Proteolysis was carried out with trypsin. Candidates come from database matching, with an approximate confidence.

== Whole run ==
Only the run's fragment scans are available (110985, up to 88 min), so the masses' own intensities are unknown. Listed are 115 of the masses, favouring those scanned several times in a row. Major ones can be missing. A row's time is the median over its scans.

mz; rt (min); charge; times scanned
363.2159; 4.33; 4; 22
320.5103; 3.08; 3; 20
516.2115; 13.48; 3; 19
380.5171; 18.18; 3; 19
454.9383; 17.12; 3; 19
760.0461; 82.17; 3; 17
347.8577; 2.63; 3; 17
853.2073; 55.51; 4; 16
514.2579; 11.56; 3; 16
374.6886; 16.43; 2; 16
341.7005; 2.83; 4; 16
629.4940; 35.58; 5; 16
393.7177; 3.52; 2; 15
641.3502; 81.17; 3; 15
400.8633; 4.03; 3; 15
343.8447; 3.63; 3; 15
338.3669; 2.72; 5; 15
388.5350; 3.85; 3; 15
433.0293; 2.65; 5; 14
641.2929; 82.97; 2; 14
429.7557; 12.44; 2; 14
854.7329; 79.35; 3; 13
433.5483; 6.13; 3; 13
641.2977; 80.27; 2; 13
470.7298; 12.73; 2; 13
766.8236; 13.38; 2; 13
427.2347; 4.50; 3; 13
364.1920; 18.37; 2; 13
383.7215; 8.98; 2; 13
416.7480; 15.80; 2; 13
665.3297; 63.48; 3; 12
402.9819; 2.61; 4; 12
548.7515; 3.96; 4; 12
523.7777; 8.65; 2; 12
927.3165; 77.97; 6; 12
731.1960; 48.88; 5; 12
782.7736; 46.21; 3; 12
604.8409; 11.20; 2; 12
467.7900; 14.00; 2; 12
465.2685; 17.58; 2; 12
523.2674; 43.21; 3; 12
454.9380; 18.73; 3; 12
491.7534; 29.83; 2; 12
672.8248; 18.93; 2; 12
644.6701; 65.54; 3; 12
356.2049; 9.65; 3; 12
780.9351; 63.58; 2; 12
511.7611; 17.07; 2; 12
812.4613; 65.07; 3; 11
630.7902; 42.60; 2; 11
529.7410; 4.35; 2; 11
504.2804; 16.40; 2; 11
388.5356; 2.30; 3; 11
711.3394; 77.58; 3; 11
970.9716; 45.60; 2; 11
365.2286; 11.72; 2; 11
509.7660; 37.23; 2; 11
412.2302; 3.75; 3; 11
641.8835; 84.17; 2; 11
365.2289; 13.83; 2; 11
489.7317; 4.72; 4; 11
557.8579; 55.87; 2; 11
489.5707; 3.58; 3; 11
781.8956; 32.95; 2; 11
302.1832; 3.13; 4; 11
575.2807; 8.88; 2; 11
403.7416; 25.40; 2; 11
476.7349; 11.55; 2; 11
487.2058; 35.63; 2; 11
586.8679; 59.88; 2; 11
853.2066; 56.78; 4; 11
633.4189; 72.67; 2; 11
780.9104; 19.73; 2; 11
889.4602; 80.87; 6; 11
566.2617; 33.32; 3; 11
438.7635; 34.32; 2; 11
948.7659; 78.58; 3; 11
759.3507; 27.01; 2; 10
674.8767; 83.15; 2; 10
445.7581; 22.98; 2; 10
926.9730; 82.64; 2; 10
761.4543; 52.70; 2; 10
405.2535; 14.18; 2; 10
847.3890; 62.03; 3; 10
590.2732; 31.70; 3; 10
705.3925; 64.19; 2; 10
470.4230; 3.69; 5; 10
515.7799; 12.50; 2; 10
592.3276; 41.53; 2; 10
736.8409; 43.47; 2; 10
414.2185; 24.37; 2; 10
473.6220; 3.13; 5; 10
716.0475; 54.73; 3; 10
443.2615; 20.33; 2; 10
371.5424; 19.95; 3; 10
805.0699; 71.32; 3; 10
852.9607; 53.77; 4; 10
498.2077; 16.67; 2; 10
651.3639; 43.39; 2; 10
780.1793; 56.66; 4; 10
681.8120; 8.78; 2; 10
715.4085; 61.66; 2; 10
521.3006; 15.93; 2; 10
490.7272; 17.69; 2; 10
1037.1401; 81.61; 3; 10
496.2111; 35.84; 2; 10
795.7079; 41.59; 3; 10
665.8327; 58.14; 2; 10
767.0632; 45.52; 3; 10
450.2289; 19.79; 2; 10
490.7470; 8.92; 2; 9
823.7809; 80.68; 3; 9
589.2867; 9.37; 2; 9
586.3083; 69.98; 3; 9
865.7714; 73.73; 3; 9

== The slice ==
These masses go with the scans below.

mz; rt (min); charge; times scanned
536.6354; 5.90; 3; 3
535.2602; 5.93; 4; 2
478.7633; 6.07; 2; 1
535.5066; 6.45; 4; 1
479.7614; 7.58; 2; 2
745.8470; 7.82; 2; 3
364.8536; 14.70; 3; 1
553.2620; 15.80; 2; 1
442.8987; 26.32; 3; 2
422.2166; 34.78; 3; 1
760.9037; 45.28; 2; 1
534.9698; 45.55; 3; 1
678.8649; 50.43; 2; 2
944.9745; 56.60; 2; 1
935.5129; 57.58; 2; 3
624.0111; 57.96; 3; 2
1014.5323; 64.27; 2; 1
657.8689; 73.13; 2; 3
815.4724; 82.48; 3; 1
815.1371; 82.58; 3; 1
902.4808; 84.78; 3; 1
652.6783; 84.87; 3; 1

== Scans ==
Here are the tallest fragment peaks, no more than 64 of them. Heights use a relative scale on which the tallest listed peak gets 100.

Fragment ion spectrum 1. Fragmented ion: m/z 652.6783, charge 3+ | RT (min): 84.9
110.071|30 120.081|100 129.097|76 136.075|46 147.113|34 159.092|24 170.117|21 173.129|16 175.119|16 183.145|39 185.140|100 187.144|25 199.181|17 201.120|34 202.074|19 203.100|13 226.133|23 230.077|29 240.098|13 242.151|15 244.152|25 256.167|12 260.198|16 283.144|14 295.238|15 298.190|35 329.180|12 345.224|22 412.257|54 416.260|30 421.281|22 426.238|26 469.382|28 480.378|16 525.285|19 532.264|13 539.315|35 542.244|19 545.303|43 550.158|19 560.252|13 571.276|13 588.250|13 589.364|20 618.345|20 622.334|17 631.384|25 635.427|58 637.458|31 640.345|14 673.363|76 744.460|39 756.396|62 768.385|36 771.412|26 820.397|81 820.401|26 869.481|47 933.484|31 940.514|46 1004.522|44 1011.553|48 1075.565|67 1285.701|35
Top candidate: NDPLSGALIAAIM[Oxidation]QEAGLR, probability 99%
Fragment matches:
y1: 175.12
y3: 345.22
y4: 416.26
y5: 545.30
y6: 673.36
y7: 820.40
y8: 933.48
y9: 1004.52
y10: 1075.57
b2: 230.08
b8: 768.39
y7-64: 756.40
y8-64: 869.48
y10-64: 1011.55
int GAL: 242.15
int IAA: 256.17
int LSGA: 329.18
int PLSGA: 426.24
int PLSGAL: 539.32

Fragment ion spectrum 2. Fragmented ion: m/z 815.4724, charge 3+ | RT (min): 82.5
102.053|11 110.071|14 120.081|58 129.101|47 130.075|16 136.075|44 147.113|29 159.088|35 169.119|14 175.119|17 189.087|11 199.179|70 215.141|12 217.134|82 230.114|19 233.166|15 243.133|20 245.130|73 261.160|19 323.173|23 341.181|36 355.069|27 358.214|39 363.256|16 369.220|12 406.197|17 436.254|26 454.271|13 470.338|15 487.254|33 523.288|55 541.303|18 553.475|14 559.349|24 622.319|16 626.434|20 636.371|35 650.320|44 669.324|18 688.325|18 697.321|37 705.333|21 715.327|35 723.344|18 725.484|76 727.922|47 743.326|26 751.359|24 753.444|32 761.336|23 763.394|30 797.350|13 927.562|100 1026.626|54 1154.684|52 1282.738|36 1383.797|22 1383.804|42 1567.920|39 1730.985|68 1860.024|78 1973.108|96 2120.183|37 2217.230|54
Top candidate: LIPFLEYLATQQVSDVRPILK via the M+1 peak, probability 99%
Fragment matches:
y1: 147.11
y4: 470.34
y5: 626.43
y6(2+): 363.26
y8: 927.56
y9: 1026.63
y10: 1154.68
y11: 1282.74
y12: 1383.80
y13(2+): 727.92
y14: 1567.92
y15: 1730.99
y16: 1860.02
y17: 1973.11
y18: 2120.18
y19: 2217.23
y1-18: 129.10
a2: 199.18
int LE-28: 215.14
int PF-28: 217.13
int TQ: 230.11
int FL-28: 233.17
int LE: 243.13
int PF: 245.13
int FL: 261.16
int IPF: 358.21
int LEY: 406.20
int PFLE: 487.25
int PFLEY: 650.32
F immonium: 120.08
Y immonium: 136.08

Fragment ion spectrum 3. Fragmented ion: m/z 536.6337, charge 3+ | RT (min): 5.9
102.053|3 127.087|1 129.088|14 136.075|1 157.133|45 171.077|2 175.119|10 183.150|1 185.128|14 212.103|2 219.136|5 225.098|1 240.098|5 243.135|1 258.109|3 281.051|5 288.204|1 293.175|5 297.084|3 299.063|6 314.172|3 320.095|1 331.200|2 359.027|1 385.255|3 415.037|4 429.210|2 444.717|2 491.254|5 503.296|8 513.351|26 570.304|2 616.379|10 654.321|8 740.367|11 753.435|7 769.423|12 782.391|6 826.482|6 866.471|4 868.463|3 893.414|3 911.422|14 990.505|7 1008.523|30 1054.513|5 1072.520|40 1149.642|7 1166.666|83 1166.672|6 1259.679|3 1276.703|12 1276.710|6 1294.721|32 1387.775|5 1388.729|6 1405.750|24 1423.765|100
Top candidate: AIEQPSRPTDKPLR, probability 99%
Fragment matches:
y1: 175.12
y2: 288.20
y3: 385.26
y4: 513.35
y7: 826.48
y10: 1166.67
y11: 1294.72
y12: 1423.77
b2: 185.13
b3: 314.17
y10-17: 1149.64
y11-18: 1276.71
y12-18: 1405.75
a2: 157.13
int EQ-18: 240.10
int IE: 243.14
int EQ: 258.11
int PSRPTD: 654.32

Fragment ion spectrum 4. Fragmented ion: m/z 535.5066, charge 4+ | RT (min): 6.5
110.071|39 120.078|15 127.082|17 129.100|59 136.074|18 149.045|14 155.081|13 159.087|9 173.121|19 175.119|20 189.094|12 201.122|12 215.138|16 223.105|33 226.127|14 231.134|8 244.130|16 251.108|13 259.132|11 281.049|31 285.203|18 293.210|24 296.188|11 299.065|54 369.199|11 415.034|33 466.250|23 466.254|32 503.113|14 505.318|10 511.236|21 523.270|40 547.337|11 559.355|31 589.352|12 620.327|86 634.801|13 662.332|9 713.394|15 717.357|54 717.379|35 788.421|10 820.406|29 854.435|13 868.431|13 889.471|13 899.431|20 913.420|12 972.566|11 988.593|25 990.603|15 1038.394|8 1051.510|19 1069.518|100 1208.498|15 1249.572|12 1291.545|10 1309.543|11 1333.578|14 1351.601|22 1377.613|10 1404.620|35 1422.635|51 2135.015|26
Top candidate: LTVASHEEMHN[Deamidated]TAPPGPGHR, probability 85%
Fragment matches:
y1: 175.12
y3: 369.20
y4: 466.25
y5: 523.27
y6: 620.33
y7: 717.38
y8: 788.42
y9: 889.47
y17(2+): 913.42
b2: 215.14
b12: 1351.60
b13: 1422.64
b12-18: 1333.58
b13-18: 1404.62
H immonium: 110.07

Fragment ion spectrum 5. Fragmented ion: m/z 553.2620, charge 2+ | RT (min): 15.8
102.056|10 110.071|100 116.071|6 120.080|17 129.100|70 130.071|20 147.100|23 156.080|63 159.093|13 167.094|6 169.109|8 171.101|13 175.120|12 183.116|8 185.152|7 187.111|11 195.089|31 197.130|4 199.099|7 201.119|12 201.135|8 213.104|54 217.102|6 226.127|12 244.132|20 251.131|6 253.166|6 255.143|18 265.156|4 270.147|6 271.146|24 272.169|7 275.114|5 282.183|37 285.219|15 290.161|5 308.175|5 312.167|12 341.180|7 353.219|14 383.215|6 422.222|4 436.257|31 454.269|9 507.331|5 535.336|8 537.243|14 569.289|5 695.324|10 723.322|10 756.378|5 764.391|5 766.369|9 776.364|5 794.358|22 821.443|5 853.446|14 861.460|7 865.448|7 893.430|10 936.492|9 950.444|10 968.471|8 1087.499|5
Top candidate: HGLNDWAVGH, probability 99%
Fragment matches:
y3: 312.17
y5: 569.29
y9: 968.47
b2: 195.09
b3: 308.18
b4: 422.22
b5: 537.24
b6: 723.32
b7: 794.36
b8: 893.43
b9: 950.44
b3-18: 290.16
a2: 167.09
a6: 695.32
a7: 766.37
H immonium: 110.07
W immonium: 159.09

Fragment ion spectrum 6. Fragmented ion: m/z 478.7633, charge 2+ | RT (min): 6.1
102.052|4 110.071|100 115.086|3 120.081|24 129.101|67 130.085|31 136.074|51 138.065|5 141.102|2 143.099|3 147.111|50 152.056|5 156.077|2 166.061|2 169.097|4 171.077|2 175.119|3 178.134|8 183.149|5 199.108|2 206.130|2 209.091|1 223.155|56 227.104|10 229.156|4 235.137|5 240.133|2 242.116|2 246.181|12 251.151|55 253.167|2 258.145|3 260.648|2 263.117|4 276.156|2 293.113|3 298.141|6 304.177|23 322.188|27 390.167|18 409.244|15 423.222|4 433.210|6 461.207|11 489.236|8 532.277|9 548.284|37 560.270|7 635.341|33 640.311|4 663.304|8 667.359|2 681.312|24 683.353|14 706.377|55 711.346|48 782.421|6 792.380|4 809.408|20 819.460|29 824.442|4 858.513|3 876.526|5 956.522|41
Top candidate: HLAPEYVK, probability 99%
Fragment matches:
y1: 147.11
y2: 246.18
y3: 409.24
y5: 635.34
y6: 706.38
y7: 819.46
b2: 251.15
b3: 322.19
b5: 548.28
b6: 711.35
y1-18: 129.10
y1-17: 130.09
y2-17: 229.16
b3-18: 304.18
a2: 223.16
a6: 683.35
p: 956.52
int AP-28: 141.10
int AP: 169.10
int PE-28: 199.11
int PE-18: 209.09
int PE: 227.10
int EY: 293.11
int APE: 298.14
int PEY: 390.17
int APEY: 461.21
int PEYV: 489.24
H immonium: 110.07
Y immonium: 136.07

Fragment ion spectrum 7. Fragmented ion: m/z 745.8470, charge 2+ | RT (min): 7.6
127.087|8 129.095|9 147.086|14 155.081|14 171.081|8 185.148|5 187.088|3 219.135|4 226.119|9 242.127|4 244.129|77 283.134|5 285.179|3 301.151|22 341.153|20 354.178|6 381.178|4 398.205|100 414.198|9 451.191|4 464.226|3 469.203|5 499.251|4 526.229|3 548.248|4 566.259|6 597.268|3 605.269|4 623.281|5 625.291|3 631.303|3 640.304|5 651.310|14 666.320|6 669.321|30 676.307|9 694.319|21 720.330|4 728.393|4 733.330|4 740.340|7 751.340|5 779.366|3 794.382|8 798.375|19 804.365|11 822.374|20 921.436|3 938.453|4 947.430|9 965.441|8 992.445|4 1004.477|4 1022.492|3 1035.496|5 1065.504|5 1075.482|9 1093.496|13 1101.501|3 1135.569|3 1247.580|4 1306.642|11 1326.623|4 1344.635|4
Top candidate: GSPGADGPAGAPGTPGPQ, probability 85%
Fragment matches:
y2: 244.13
y3: 301.15
y4: 398.21
y5: 499.25
b13: 992.45
b14: 1093.50
b16: 1247.58
b17: 1344.64
y2-18: 226.12
y4-17: 381.18
b14-18: 1075.48
b17-18: 1326.62
a14: 1065.50

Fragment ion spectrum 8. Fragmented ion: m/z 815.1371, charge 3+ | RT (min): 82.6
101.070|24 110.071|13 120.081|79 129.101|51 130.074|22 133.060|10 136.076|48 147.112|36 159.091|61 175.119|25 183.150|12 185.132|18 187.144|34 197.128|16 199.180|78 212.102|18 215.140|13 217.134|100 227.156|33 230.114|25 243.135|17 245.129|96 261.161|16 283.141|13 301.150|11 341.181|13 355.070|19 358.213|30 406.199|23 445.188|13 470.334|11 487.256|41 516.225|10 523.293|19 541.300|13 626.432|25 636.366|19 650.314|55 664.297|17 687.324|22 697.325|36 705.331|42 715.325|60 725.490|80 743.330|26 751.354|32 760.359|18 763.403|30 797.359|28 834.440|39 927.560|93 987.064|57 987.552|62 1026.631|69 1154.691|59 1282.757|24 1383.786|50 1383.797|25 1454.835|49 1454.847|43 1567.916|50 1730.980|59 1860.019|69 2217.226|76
Top candidate: LIPFLEYLATQQVSDVRPILK, probability 99%
Fragment matches:
y1: 147.11
y3(2+): 187.14
y4: 470.33
y5: 626.43
y8: 927.56
y9: 1026.63
y10: 1154.69
y11: 1282.76
y12: 1383.80
y13: 1454.84
y14: 1567.92
y15: 1730.98
y16: 1860.02
y17(2+): 987.06
y19: 2217.23
y1-18: 129.10
y4-17(2+): 227.16
a2: 199.18
int TQ-18: 212.10
int LE-28: 215.14
int PF-28: 217.13
int TQ: 230.11
int LE: 243.14
int PF: 245.13
int FL: 261.16
int ATQ-18: 283.14
int ATQ: 301.15
int IPF: 358.21
int LEY: 406.20
int PFLE: 487.26
int PFLEY: 650.31
int PFLEYL: 763.40
Q immonium: 101.07
F immonium: 120.08
Y immonium: 136.08

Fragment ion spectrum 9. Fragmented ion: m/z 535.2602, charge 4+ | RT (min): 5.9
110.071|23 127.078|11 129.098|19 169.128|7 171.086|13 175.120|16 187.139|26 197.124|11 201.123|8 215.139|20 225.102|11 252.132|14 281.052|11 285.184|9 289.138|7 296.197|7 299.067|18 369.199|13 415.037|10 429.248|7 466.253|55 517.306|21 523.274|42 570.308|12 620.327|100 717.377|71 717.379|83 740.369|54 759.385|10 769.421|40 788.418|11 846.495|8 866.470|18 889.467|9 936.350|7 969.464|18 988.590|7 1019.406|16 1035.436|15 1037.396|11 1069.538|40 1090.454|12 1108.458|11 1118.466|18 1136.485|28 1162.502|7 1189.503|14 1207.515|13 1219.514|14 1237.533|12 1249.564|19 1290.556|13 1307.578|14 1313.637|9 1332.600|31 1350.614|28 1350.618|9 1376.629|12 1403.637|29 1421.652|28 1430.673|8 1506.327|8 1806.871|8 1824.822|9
Compared with scan 4, this peptide measures about 0.99 Da lighter. The peaks in common include that scan's y1, y3, y4, y5, y6, y7, y8 and y9. Shifted by that mass: that scan's b12 to 1350.61, b13 to 1421.65.
Top candidate: LTVASHEEMHNTAPPGPGHR, probability 99%
Fragment matches:
y1: 175.12
y3: 369.20
y4: 466.25
y5: 523.27
y6: 620.33
y7: 717.38
y8: 788.42
y9: 889.47
y17: 1824.82
b2: 215.14
b11: 1249.56
b12: 1350.61
b13: 1421.65
b3-18: 296.20
b12-18: 1332.60
b13-18: 1403.64
int TV: 201.12
H immonium: 110.07

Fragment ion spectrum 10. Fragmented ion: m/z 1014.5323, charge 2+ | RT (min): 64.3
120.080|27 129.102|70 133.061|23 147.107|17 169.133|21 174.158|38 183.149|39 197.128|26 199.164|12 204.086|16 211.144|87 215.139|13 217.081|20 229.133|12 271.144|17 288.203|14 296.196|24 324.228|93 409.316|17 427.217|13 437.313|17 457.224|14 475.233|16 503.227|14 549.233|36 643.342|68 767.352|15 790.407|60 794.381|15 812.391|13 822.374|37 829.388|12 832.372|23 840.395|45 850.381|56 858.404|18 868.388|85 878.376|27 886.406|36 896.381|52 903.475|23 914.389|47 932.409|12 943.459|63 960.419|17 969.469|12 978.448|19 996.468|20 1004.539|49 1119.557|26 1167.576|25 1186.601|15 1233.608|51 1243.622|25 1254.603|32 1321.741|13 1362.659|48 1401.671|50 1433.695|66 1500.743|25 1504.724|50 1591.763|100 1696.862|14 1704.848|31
Top candidate: PLLISAAENDTIFPEELR, probability 99%
Fragment matches:
y2: 288.20
y5: 643.34
y6: 790.41
y8: 1004.54
y9: 1119.56
y10: 1233.61
y11: 1362.66
y12: 1433.70
y13: 1504.72
y14: 1591.76
y15: 1704.85
b2: 211.14
b3: 324.23
b4: 437.31
a2: 183.15
a4: 409.32
F immonium: 120.08

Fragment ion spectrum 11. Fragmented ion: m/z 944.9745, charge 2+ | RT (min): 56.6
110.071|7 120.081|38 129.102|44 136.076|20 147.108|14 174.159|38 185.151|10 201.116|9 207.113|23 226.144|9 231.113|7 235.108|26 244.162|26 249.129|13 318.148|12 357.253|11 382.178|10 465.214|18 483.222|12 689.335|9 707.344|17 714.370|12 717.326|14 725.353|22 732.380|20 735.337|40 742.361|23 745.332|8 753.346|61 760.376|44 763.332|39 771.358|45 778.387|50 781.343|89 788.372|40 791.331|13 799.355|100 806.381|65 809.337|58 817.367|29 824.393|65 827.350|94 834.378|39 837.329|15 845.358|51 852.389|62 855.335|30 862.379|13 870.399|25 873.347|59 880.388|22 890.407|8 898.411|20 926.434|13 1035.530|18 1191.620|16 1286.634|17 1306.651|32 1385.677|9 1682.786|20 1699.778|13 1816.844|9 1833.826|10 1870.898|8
Top candidate: AYFTVDGVDYSEAILPK via the M+1 peak, probability 90%
Fragment matches:
y2: 244.16
y3: 357.25
y9: 1035.53
y11: 1191.62
y12: 1306.65
b2: 235.11
b3: 382.18
b4: 483.22
y1-18: 129.10
b4-18: 465.21
a2: 207.11
F immonium: 120.08
Y immonium: 136.08

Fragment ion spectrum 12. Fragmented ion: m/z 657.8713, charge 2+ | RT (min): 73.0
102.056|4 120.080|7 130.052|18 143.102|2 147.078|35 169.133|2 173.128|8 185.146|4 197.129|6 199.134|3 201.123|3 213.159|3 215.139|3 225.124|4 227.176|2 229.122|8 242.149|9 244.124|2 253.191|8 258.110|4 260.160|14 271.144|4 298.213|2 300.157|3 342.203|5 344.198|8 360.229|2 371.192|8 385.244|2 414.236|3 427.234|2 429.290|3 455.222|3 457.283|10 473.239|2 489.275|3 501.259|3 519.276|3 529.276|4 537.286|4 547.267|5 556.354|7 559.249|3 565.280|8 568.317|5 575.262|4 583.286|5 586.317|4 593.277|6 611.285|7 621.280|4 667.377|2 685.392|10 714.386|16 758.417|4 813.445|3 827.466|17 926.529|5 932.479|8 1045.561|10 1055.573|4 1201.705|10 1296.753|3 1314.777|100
Top candidate: IQEPVFLVEIQ, probability 99%
Fragment matches:
y1: 147.08
y2: 260.16
b2: 242.15
b3: 371.19
b6: 714.39
b7: 827.47
b8: 926.53
b9: 1055.57
y1-17: 130.05
b2-17: 225.12
int LVE: 342.20
int PVF: 344.20
int VFL: 360.23
int PVFL: 457.28
int EPVF: 473.24
int PVFLVE: 685.39
E immonium: 102.06
F immonium: 120.08

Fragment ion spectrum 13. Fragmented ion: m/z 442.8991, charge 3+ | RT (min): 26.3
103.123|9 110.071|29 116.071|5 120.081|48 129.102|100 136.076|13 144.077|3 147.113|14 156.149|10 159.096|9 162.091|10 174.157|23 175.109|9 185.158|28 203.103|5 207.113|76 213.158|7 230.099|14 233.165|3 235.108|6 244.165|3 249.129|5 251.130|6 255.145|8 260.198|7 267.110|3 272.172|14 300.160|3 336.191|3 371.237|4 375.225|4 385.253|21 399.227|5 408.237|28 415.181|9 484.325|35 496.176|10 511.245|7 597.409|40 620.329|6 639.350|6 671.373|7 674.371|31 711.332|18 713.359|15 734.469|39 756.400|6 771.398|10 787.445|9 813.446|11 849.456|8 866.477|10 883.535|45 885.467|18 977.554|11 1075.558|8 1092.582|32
Top candidate: SFDNEHLVLPR, probability 99%
Fragment matches:
y2: 272.17
y3: 385.25
y4: 484.33
y5: 597.41
y6: 734.47
y8: 977.55
y9: 1092.58
y10(2+): 620.33
b2: 235.11
y2-17: 255.15
y9-17: 1075.56
a2: 207.11
int EH: 267.11
int DNEH: 496.18
H immonium: 110.07
F immonium: 120.08

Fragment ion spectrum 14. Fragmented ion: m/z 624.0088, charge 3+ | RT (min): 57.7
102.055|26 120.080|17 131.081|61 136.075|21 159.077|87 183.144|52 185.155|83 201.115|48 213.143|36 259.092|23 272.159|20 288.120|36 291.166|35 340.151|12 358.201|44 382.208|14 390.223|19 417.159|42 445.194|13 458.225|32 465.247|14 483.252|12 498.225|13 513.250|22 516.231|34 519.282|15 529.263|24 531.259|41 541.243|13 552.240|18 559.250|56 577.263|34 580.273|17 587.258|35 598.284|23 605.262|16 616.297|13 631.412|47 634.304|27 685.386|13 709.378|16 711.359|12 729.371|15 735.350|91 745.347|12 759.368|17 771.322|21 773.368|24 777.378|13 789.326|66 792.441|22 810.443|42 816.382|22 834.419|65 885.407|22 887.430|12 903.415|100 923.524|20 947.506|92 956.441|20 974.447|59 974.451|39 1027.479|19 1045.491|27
Top candidate: LVDPLGNTILVTDEVSGK, probability 90%
Fragment matches:
y3: 291.17
y5: 519.28
y6: 634.30
y7: 735.35
y8: 834.42
y9: 947.51
b7: 709.38
b8: 810.44
b9: 923.52
y6-18: 616.30
y9-18(2+): 465.25
int PLGN: 382.21
int VTDE: 445.19
E immonium: 102.06

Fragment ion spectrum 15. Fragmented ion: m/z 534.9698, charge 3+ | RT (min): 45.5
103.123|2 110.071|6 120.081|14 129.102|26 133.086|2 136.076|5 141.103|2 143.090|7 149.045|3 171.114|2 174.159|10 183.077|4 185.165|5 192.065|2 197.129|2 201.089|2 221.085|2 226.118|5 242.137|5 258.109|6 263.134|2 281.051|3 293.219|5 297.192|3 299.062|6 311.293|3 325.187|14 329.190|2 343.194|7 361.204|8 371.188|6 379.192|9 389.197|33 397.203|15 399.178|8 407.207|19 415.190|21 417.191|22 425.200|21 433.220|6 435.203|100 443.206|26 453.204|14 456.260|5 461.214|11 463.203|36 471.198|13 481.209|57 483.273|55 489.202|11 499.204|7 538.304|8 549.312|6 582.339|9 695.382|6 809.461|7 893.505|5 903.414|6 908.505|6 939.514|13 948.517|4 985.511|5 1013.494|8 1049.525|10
Top candidate: EAGIPAGVVNIVPGPGR, probability 90%
Fragment matches:
y3: 329.19
y5: 483.27
y5(2+): 242.14
y6: 582.34
y8: 809.46
b2: 201.09
b3: 258.11
b4: 371.19
b8: 695.38
b2-18: 183.08

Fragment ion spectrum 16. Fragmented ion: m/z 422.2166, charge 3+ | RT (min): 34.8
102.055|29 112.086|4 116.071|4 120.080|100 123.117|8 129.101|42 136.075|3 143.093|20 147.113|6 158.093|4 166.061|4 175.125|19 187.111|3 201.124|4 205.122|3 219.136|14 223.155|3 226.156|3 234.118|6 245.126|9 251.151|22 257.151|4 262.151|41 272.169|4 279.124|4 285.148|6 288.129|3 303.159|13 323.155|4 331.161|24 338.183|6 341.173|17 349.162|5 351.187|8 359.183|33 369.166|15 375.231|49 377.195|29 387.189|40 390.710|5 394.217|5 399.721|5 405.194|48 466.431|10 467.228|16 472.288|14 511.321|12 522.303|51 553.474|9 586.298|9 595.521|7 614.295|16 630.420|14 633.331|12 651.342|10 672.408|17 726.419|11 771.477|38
Top candidate: LHSEFEFLSR, probability 99%
Fragment matches:
y2: 262.15
y3: 375.23
y4: 522.30
y5: 651.34
b2: 251.15
b3: 338.18
b4: 467.23
b4(2+): 234.12
b5: 614.30
y1-17: 158.09
y2-17: 245.13
y5-18: 633.33
y6-18(2+): 390.71
a2: 223.16
a5: 586.30
E immonium: 102.06
R-17 immonium: 112.09
F immonium: 120.08

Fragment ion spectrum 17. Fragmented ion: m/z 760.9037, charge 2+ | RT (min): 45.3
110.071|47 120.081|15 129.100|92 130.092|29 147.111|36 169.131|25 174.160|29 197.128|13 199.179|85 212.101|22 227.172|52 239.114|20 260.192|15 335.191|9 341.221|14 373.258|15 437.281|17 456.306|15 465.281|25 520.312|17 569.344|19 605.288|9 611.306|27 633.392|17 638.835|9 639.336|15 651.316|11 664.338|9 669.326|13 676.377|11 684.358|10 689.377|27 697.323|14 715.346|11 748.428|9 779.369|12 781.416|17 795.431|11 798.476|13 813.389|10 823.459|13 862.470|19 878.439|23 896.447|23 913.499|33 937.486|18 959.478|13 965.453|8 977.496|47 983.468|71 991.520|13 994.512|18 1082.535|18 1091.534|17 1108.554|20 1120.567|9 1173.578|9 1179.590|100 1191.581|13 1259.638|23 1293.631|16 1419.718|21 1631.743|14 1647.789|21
Top candidate: LLNPVSDAVFESTK via the M+1 peak, probability 99%
Fragment matches:
y1: 147.11
y3: 335.19
y5: 611.31
y7: 781.42
y8: 896.45
y9: 983.47
y10: 1082.54
y11: 1179.59
y12: 1293.63
b2: 227.17
b3: 341.22
y8-18: 878.44
y9-18: 965.45
b5-17: 520.31
a2: 199.18
F immonium: 120.08

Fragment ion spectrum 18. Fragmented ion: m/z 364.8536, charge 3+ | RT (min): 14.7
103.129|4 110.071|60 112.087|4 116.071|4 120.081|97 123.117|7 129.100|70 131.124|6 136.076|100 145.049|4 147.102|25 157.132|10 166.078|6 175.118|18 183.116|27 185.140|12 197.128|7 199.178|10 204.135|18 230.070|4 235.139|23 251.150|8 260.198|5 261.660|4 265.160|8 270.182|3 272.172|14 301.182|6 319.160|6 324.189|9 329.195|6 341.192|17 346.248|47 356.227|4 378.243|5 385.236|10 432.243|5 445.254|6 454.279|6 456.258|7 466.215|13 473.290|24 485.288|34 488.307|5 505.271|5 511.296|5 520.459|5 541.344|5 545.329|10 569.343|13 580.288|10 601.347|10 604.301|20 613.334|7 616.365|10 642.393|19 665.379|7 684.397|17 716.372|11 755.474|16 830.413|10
Top candidate: YVNDFLHGK, probability 99%
Fragment matches:
y2: 204.14
y3: 341.19
y4: 454.28
y5: 601.35
y5(2+): 301.18
y6: 716.37
y7: 830.41
H immonium: 110.07
F immonium: 120.08
Y immonium: 136.08

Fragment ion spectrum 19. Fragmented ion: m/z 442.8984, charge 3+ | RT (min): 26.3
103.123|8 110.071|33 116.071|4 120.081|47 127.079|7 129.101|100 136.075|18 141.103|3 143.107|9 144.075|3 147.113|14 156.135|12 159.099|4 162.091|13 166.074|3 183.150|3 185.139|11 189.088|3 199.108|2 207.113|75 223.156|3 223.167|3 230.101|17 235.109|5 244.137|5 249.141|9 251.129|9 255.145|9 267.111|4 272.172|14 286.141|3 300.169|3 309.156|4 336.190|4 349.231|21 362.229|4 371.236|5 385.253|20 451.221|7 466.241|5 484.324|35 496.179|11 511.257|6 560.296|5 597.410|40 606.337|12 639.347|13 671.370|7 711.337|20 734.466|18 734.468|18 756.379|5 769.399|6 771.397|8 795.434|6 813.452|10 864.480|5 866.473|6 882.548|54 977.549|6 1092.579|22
The same precursor as scan 13 and at about the same time. The peaks in common include scan 13's b2, y2, y3, y4, y5, y6, y8 and y9.
Top candidate: SFDNEHLVLPR, probability 99%
Fragment matches:
y2: 272.17
y3: 385.25
y4: 484.32
y5: 597.41
y6: 734.47
y8: 977.55
y9: 1092.58
b2: 235.11
y2-17: 255.15
a2: 207.11
int DNEH: 496.18
H immonium: 110.07
F immonium: 120.08

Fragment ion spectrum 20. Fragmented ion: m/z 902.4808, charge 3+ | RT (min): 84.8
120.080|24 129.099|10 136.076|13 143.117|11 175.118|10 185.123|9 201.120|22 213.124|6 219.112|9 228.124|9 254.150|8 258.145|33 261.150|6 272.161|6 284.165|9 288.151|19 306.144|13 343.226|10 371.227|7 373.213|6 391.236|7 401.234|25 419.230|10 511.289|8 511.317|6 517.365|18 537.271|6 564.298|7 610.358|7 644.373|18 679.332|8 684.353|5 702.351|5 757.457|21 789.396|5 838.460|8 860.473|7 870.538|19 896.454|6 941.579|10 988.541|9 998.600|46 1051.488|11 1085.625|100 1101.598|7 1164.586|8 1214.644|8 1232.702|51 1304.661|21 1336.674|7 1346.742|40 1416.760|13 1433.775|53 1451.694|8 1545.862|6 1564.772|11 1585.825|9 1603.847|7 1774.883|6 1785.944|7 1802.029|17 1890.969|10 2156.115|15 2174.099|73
Top candidate: FASLIPSVVQVLDATIKEN[Deamidated]DTTNTK, probability 95%
Fragment matches:
y5: 564.30
y6: 679.33
y9: 1051.49
y10: 1164.59
y12: 1336.67
y13: 1451.69
y14: 1564.77
y16(2+): 896.45
y17: 1890.97
y20: 2174.10
b2: 219.11
b3: 306.14
b4: 419.23
y16-17: 1774.88
y20-18: 2156.12
a4: 391.24
int ASL-18: 254.15
int ASL: 272.16
int IKE: 371.23
int PSVVQ: 511.29
int PSVVQV: 610.36
F immonium: 120.08

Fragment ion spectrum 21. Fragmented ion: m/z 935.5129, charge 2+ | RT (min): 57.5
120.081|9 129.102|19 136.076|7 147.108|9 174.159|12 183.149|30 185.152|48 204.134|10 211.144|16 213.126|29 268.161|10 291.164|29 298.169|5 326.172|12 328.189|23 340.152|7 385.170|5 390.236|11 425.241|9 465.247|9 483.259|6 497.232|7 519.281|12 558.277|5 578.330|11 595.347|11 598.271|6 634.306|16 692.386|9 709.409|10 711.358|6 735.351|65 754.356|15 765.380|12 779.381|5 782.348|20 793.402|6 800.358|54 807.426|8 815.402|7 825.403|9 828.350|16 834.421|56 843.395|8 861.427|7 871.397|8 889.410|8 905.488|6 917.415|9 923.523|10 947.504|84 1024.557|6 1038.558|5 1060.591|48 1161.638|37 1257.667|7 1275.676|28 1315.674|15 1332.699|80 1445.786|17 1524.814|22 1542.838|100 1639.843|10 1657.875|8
Same neutral mass as scan 14, in a different charge state and at about the same time. Recurring here: that scan's b9, y3, y5, y6, y7, y8 and y9.
Top candidate: LVDPLGNTILVTDEVSGK, probability 99%
Fragment matches:
y2: 204.13
y3: 291.16
y4: 390.24
y5: 519.28
y6: 634.31
y7: 735.35
y8: 834.42
y9: 947.50
y10: 1060.59
y11: 1161.64
y12: 1275.68
y13: 1332.70
y14: 1445.79
y15: 1542.84
y16: 1657.88
b3: 328.19
b4: 425.24
b6: 595.35
b9: 923.52
y1-18: 129.10
y9-18(2+): 465.25
y12-18: 1257.67
y13-17: 1315.67
y15-18: 1524.81
y16-18: 1639.84
b8-17: 793.40
int PL-28: 183.15
int PL: 211.14
int DPL: 326.17
int PLGNT: 483.26

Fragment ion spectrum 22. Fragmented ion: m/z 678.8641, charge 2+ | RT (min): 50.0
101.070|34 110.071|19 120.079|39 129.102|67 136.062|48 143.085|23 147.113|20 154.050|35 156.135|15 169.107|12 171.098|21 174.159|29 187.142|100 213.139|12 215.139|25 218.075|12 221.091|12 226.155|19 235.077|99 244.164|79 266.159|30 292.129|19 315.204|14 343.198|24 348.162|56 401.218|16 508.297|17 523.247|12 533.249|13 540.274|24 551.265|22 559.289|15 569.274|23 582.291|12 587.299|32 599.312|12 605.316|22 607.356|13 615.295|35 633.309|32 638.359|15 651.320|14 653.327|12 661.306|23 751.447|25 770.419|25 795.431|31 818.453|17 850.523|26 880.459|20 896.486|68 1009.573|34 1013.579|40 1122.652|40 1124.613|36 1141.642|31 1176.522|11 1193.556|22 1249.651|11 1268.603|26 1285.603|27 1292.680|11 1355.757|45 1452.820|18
Top candidate: SM[Oxidation]LITGYFLAPK, probability 99%
Fragment matches:
y1: 147.11
y2: 244.16
y3: 315.20
y7: 795.43
y8: 896.49
y9: 1009.57
y10: 1122.65
b2: 235.08
b3: 348.16
y1-18: 129.10
y2-18: 226.16
F immonium: 120.08

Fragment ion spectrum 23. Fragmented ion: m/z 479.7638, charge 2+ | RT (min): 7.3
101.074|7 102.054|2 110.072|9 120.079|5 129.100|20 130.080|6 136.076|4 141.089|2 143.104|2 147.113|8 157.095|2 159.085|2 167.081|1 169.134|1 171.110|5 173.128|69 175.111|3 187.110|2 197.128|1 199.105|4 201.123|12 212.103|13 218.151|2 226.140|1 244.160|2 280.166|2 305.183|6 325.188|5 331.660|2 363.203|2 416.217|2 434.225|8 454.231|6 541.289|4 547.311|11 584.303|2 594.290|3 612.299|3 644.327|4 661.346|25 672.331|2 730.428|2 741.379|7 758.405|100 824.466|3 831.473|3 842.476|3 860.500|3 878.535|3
Top candidate: TVPNIESAK, probability 99%
Fragment matches:
y1: 147.11
y2: 218.15
y3: 305.18
y4: 434.23
y5: 547.31
y7: 758.41
b2: 201.12
b7: 741.38
y4-18: 416.22
y6-17: 644.33
b3-18: 280.17
a2: 173.13
int VP-28: 169.13
int VP: 197.13
int PN: 212.10
int PNI: 325.19
int PNIE: 454.23
int PNIESA: 612.30
E immonium: 102.05

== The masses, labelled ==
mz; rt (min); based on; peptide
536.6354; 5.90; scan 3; AIEQPSRPTDKPLR
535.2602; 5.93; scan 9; LTVASHEEMHNTAPPGPGHR
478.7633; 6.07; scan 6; HLAPEYVK
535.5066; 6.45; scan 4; LTVASHEEMHN[Deamidated]TAPPGPGHR
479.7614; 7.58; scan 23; TVPNIESAK
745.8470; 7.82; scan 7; GSPGADGPAGAPGTPGPQ
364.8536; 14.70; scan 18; YVNDFLHGK
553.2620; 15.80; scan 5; HGLNDWAVGH
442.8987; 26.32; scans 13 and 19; SFDNEHLVLPR
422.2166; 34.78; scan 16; LHSEFEFLSR
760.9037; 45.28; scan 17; LLNPVSDAVFESTK via the M+1 peak
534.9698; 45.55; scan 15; EAGIPAGVVNIVPGPGR
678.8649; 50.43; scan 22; SM[Oxidation]LITGYFLAPK
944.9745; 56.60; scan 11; AYFTVDGVDYSEAILPK via the M+1 peak
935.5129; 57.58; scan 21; LVDPLGNTILVTDEVSGK
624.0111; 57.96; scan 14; LVDPLGNTILVTDEVSGK
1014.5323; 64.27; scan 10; PLLISAAENDTIFPEELR
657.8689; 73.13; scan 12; IQEPVFLVEIQ
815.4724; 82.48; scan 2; LIPFLEYLATQQVSDVRPILK via the M+1 peak
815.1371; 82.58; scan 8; LIPFLEYLATQQVSDVRPILK
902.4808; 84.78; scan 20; FASLIPSVVQVLDATIKEN[Deamidated]DTTNTK
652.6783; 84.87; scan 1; NDPLSGALIAAIM[Oxidation]QEAGLR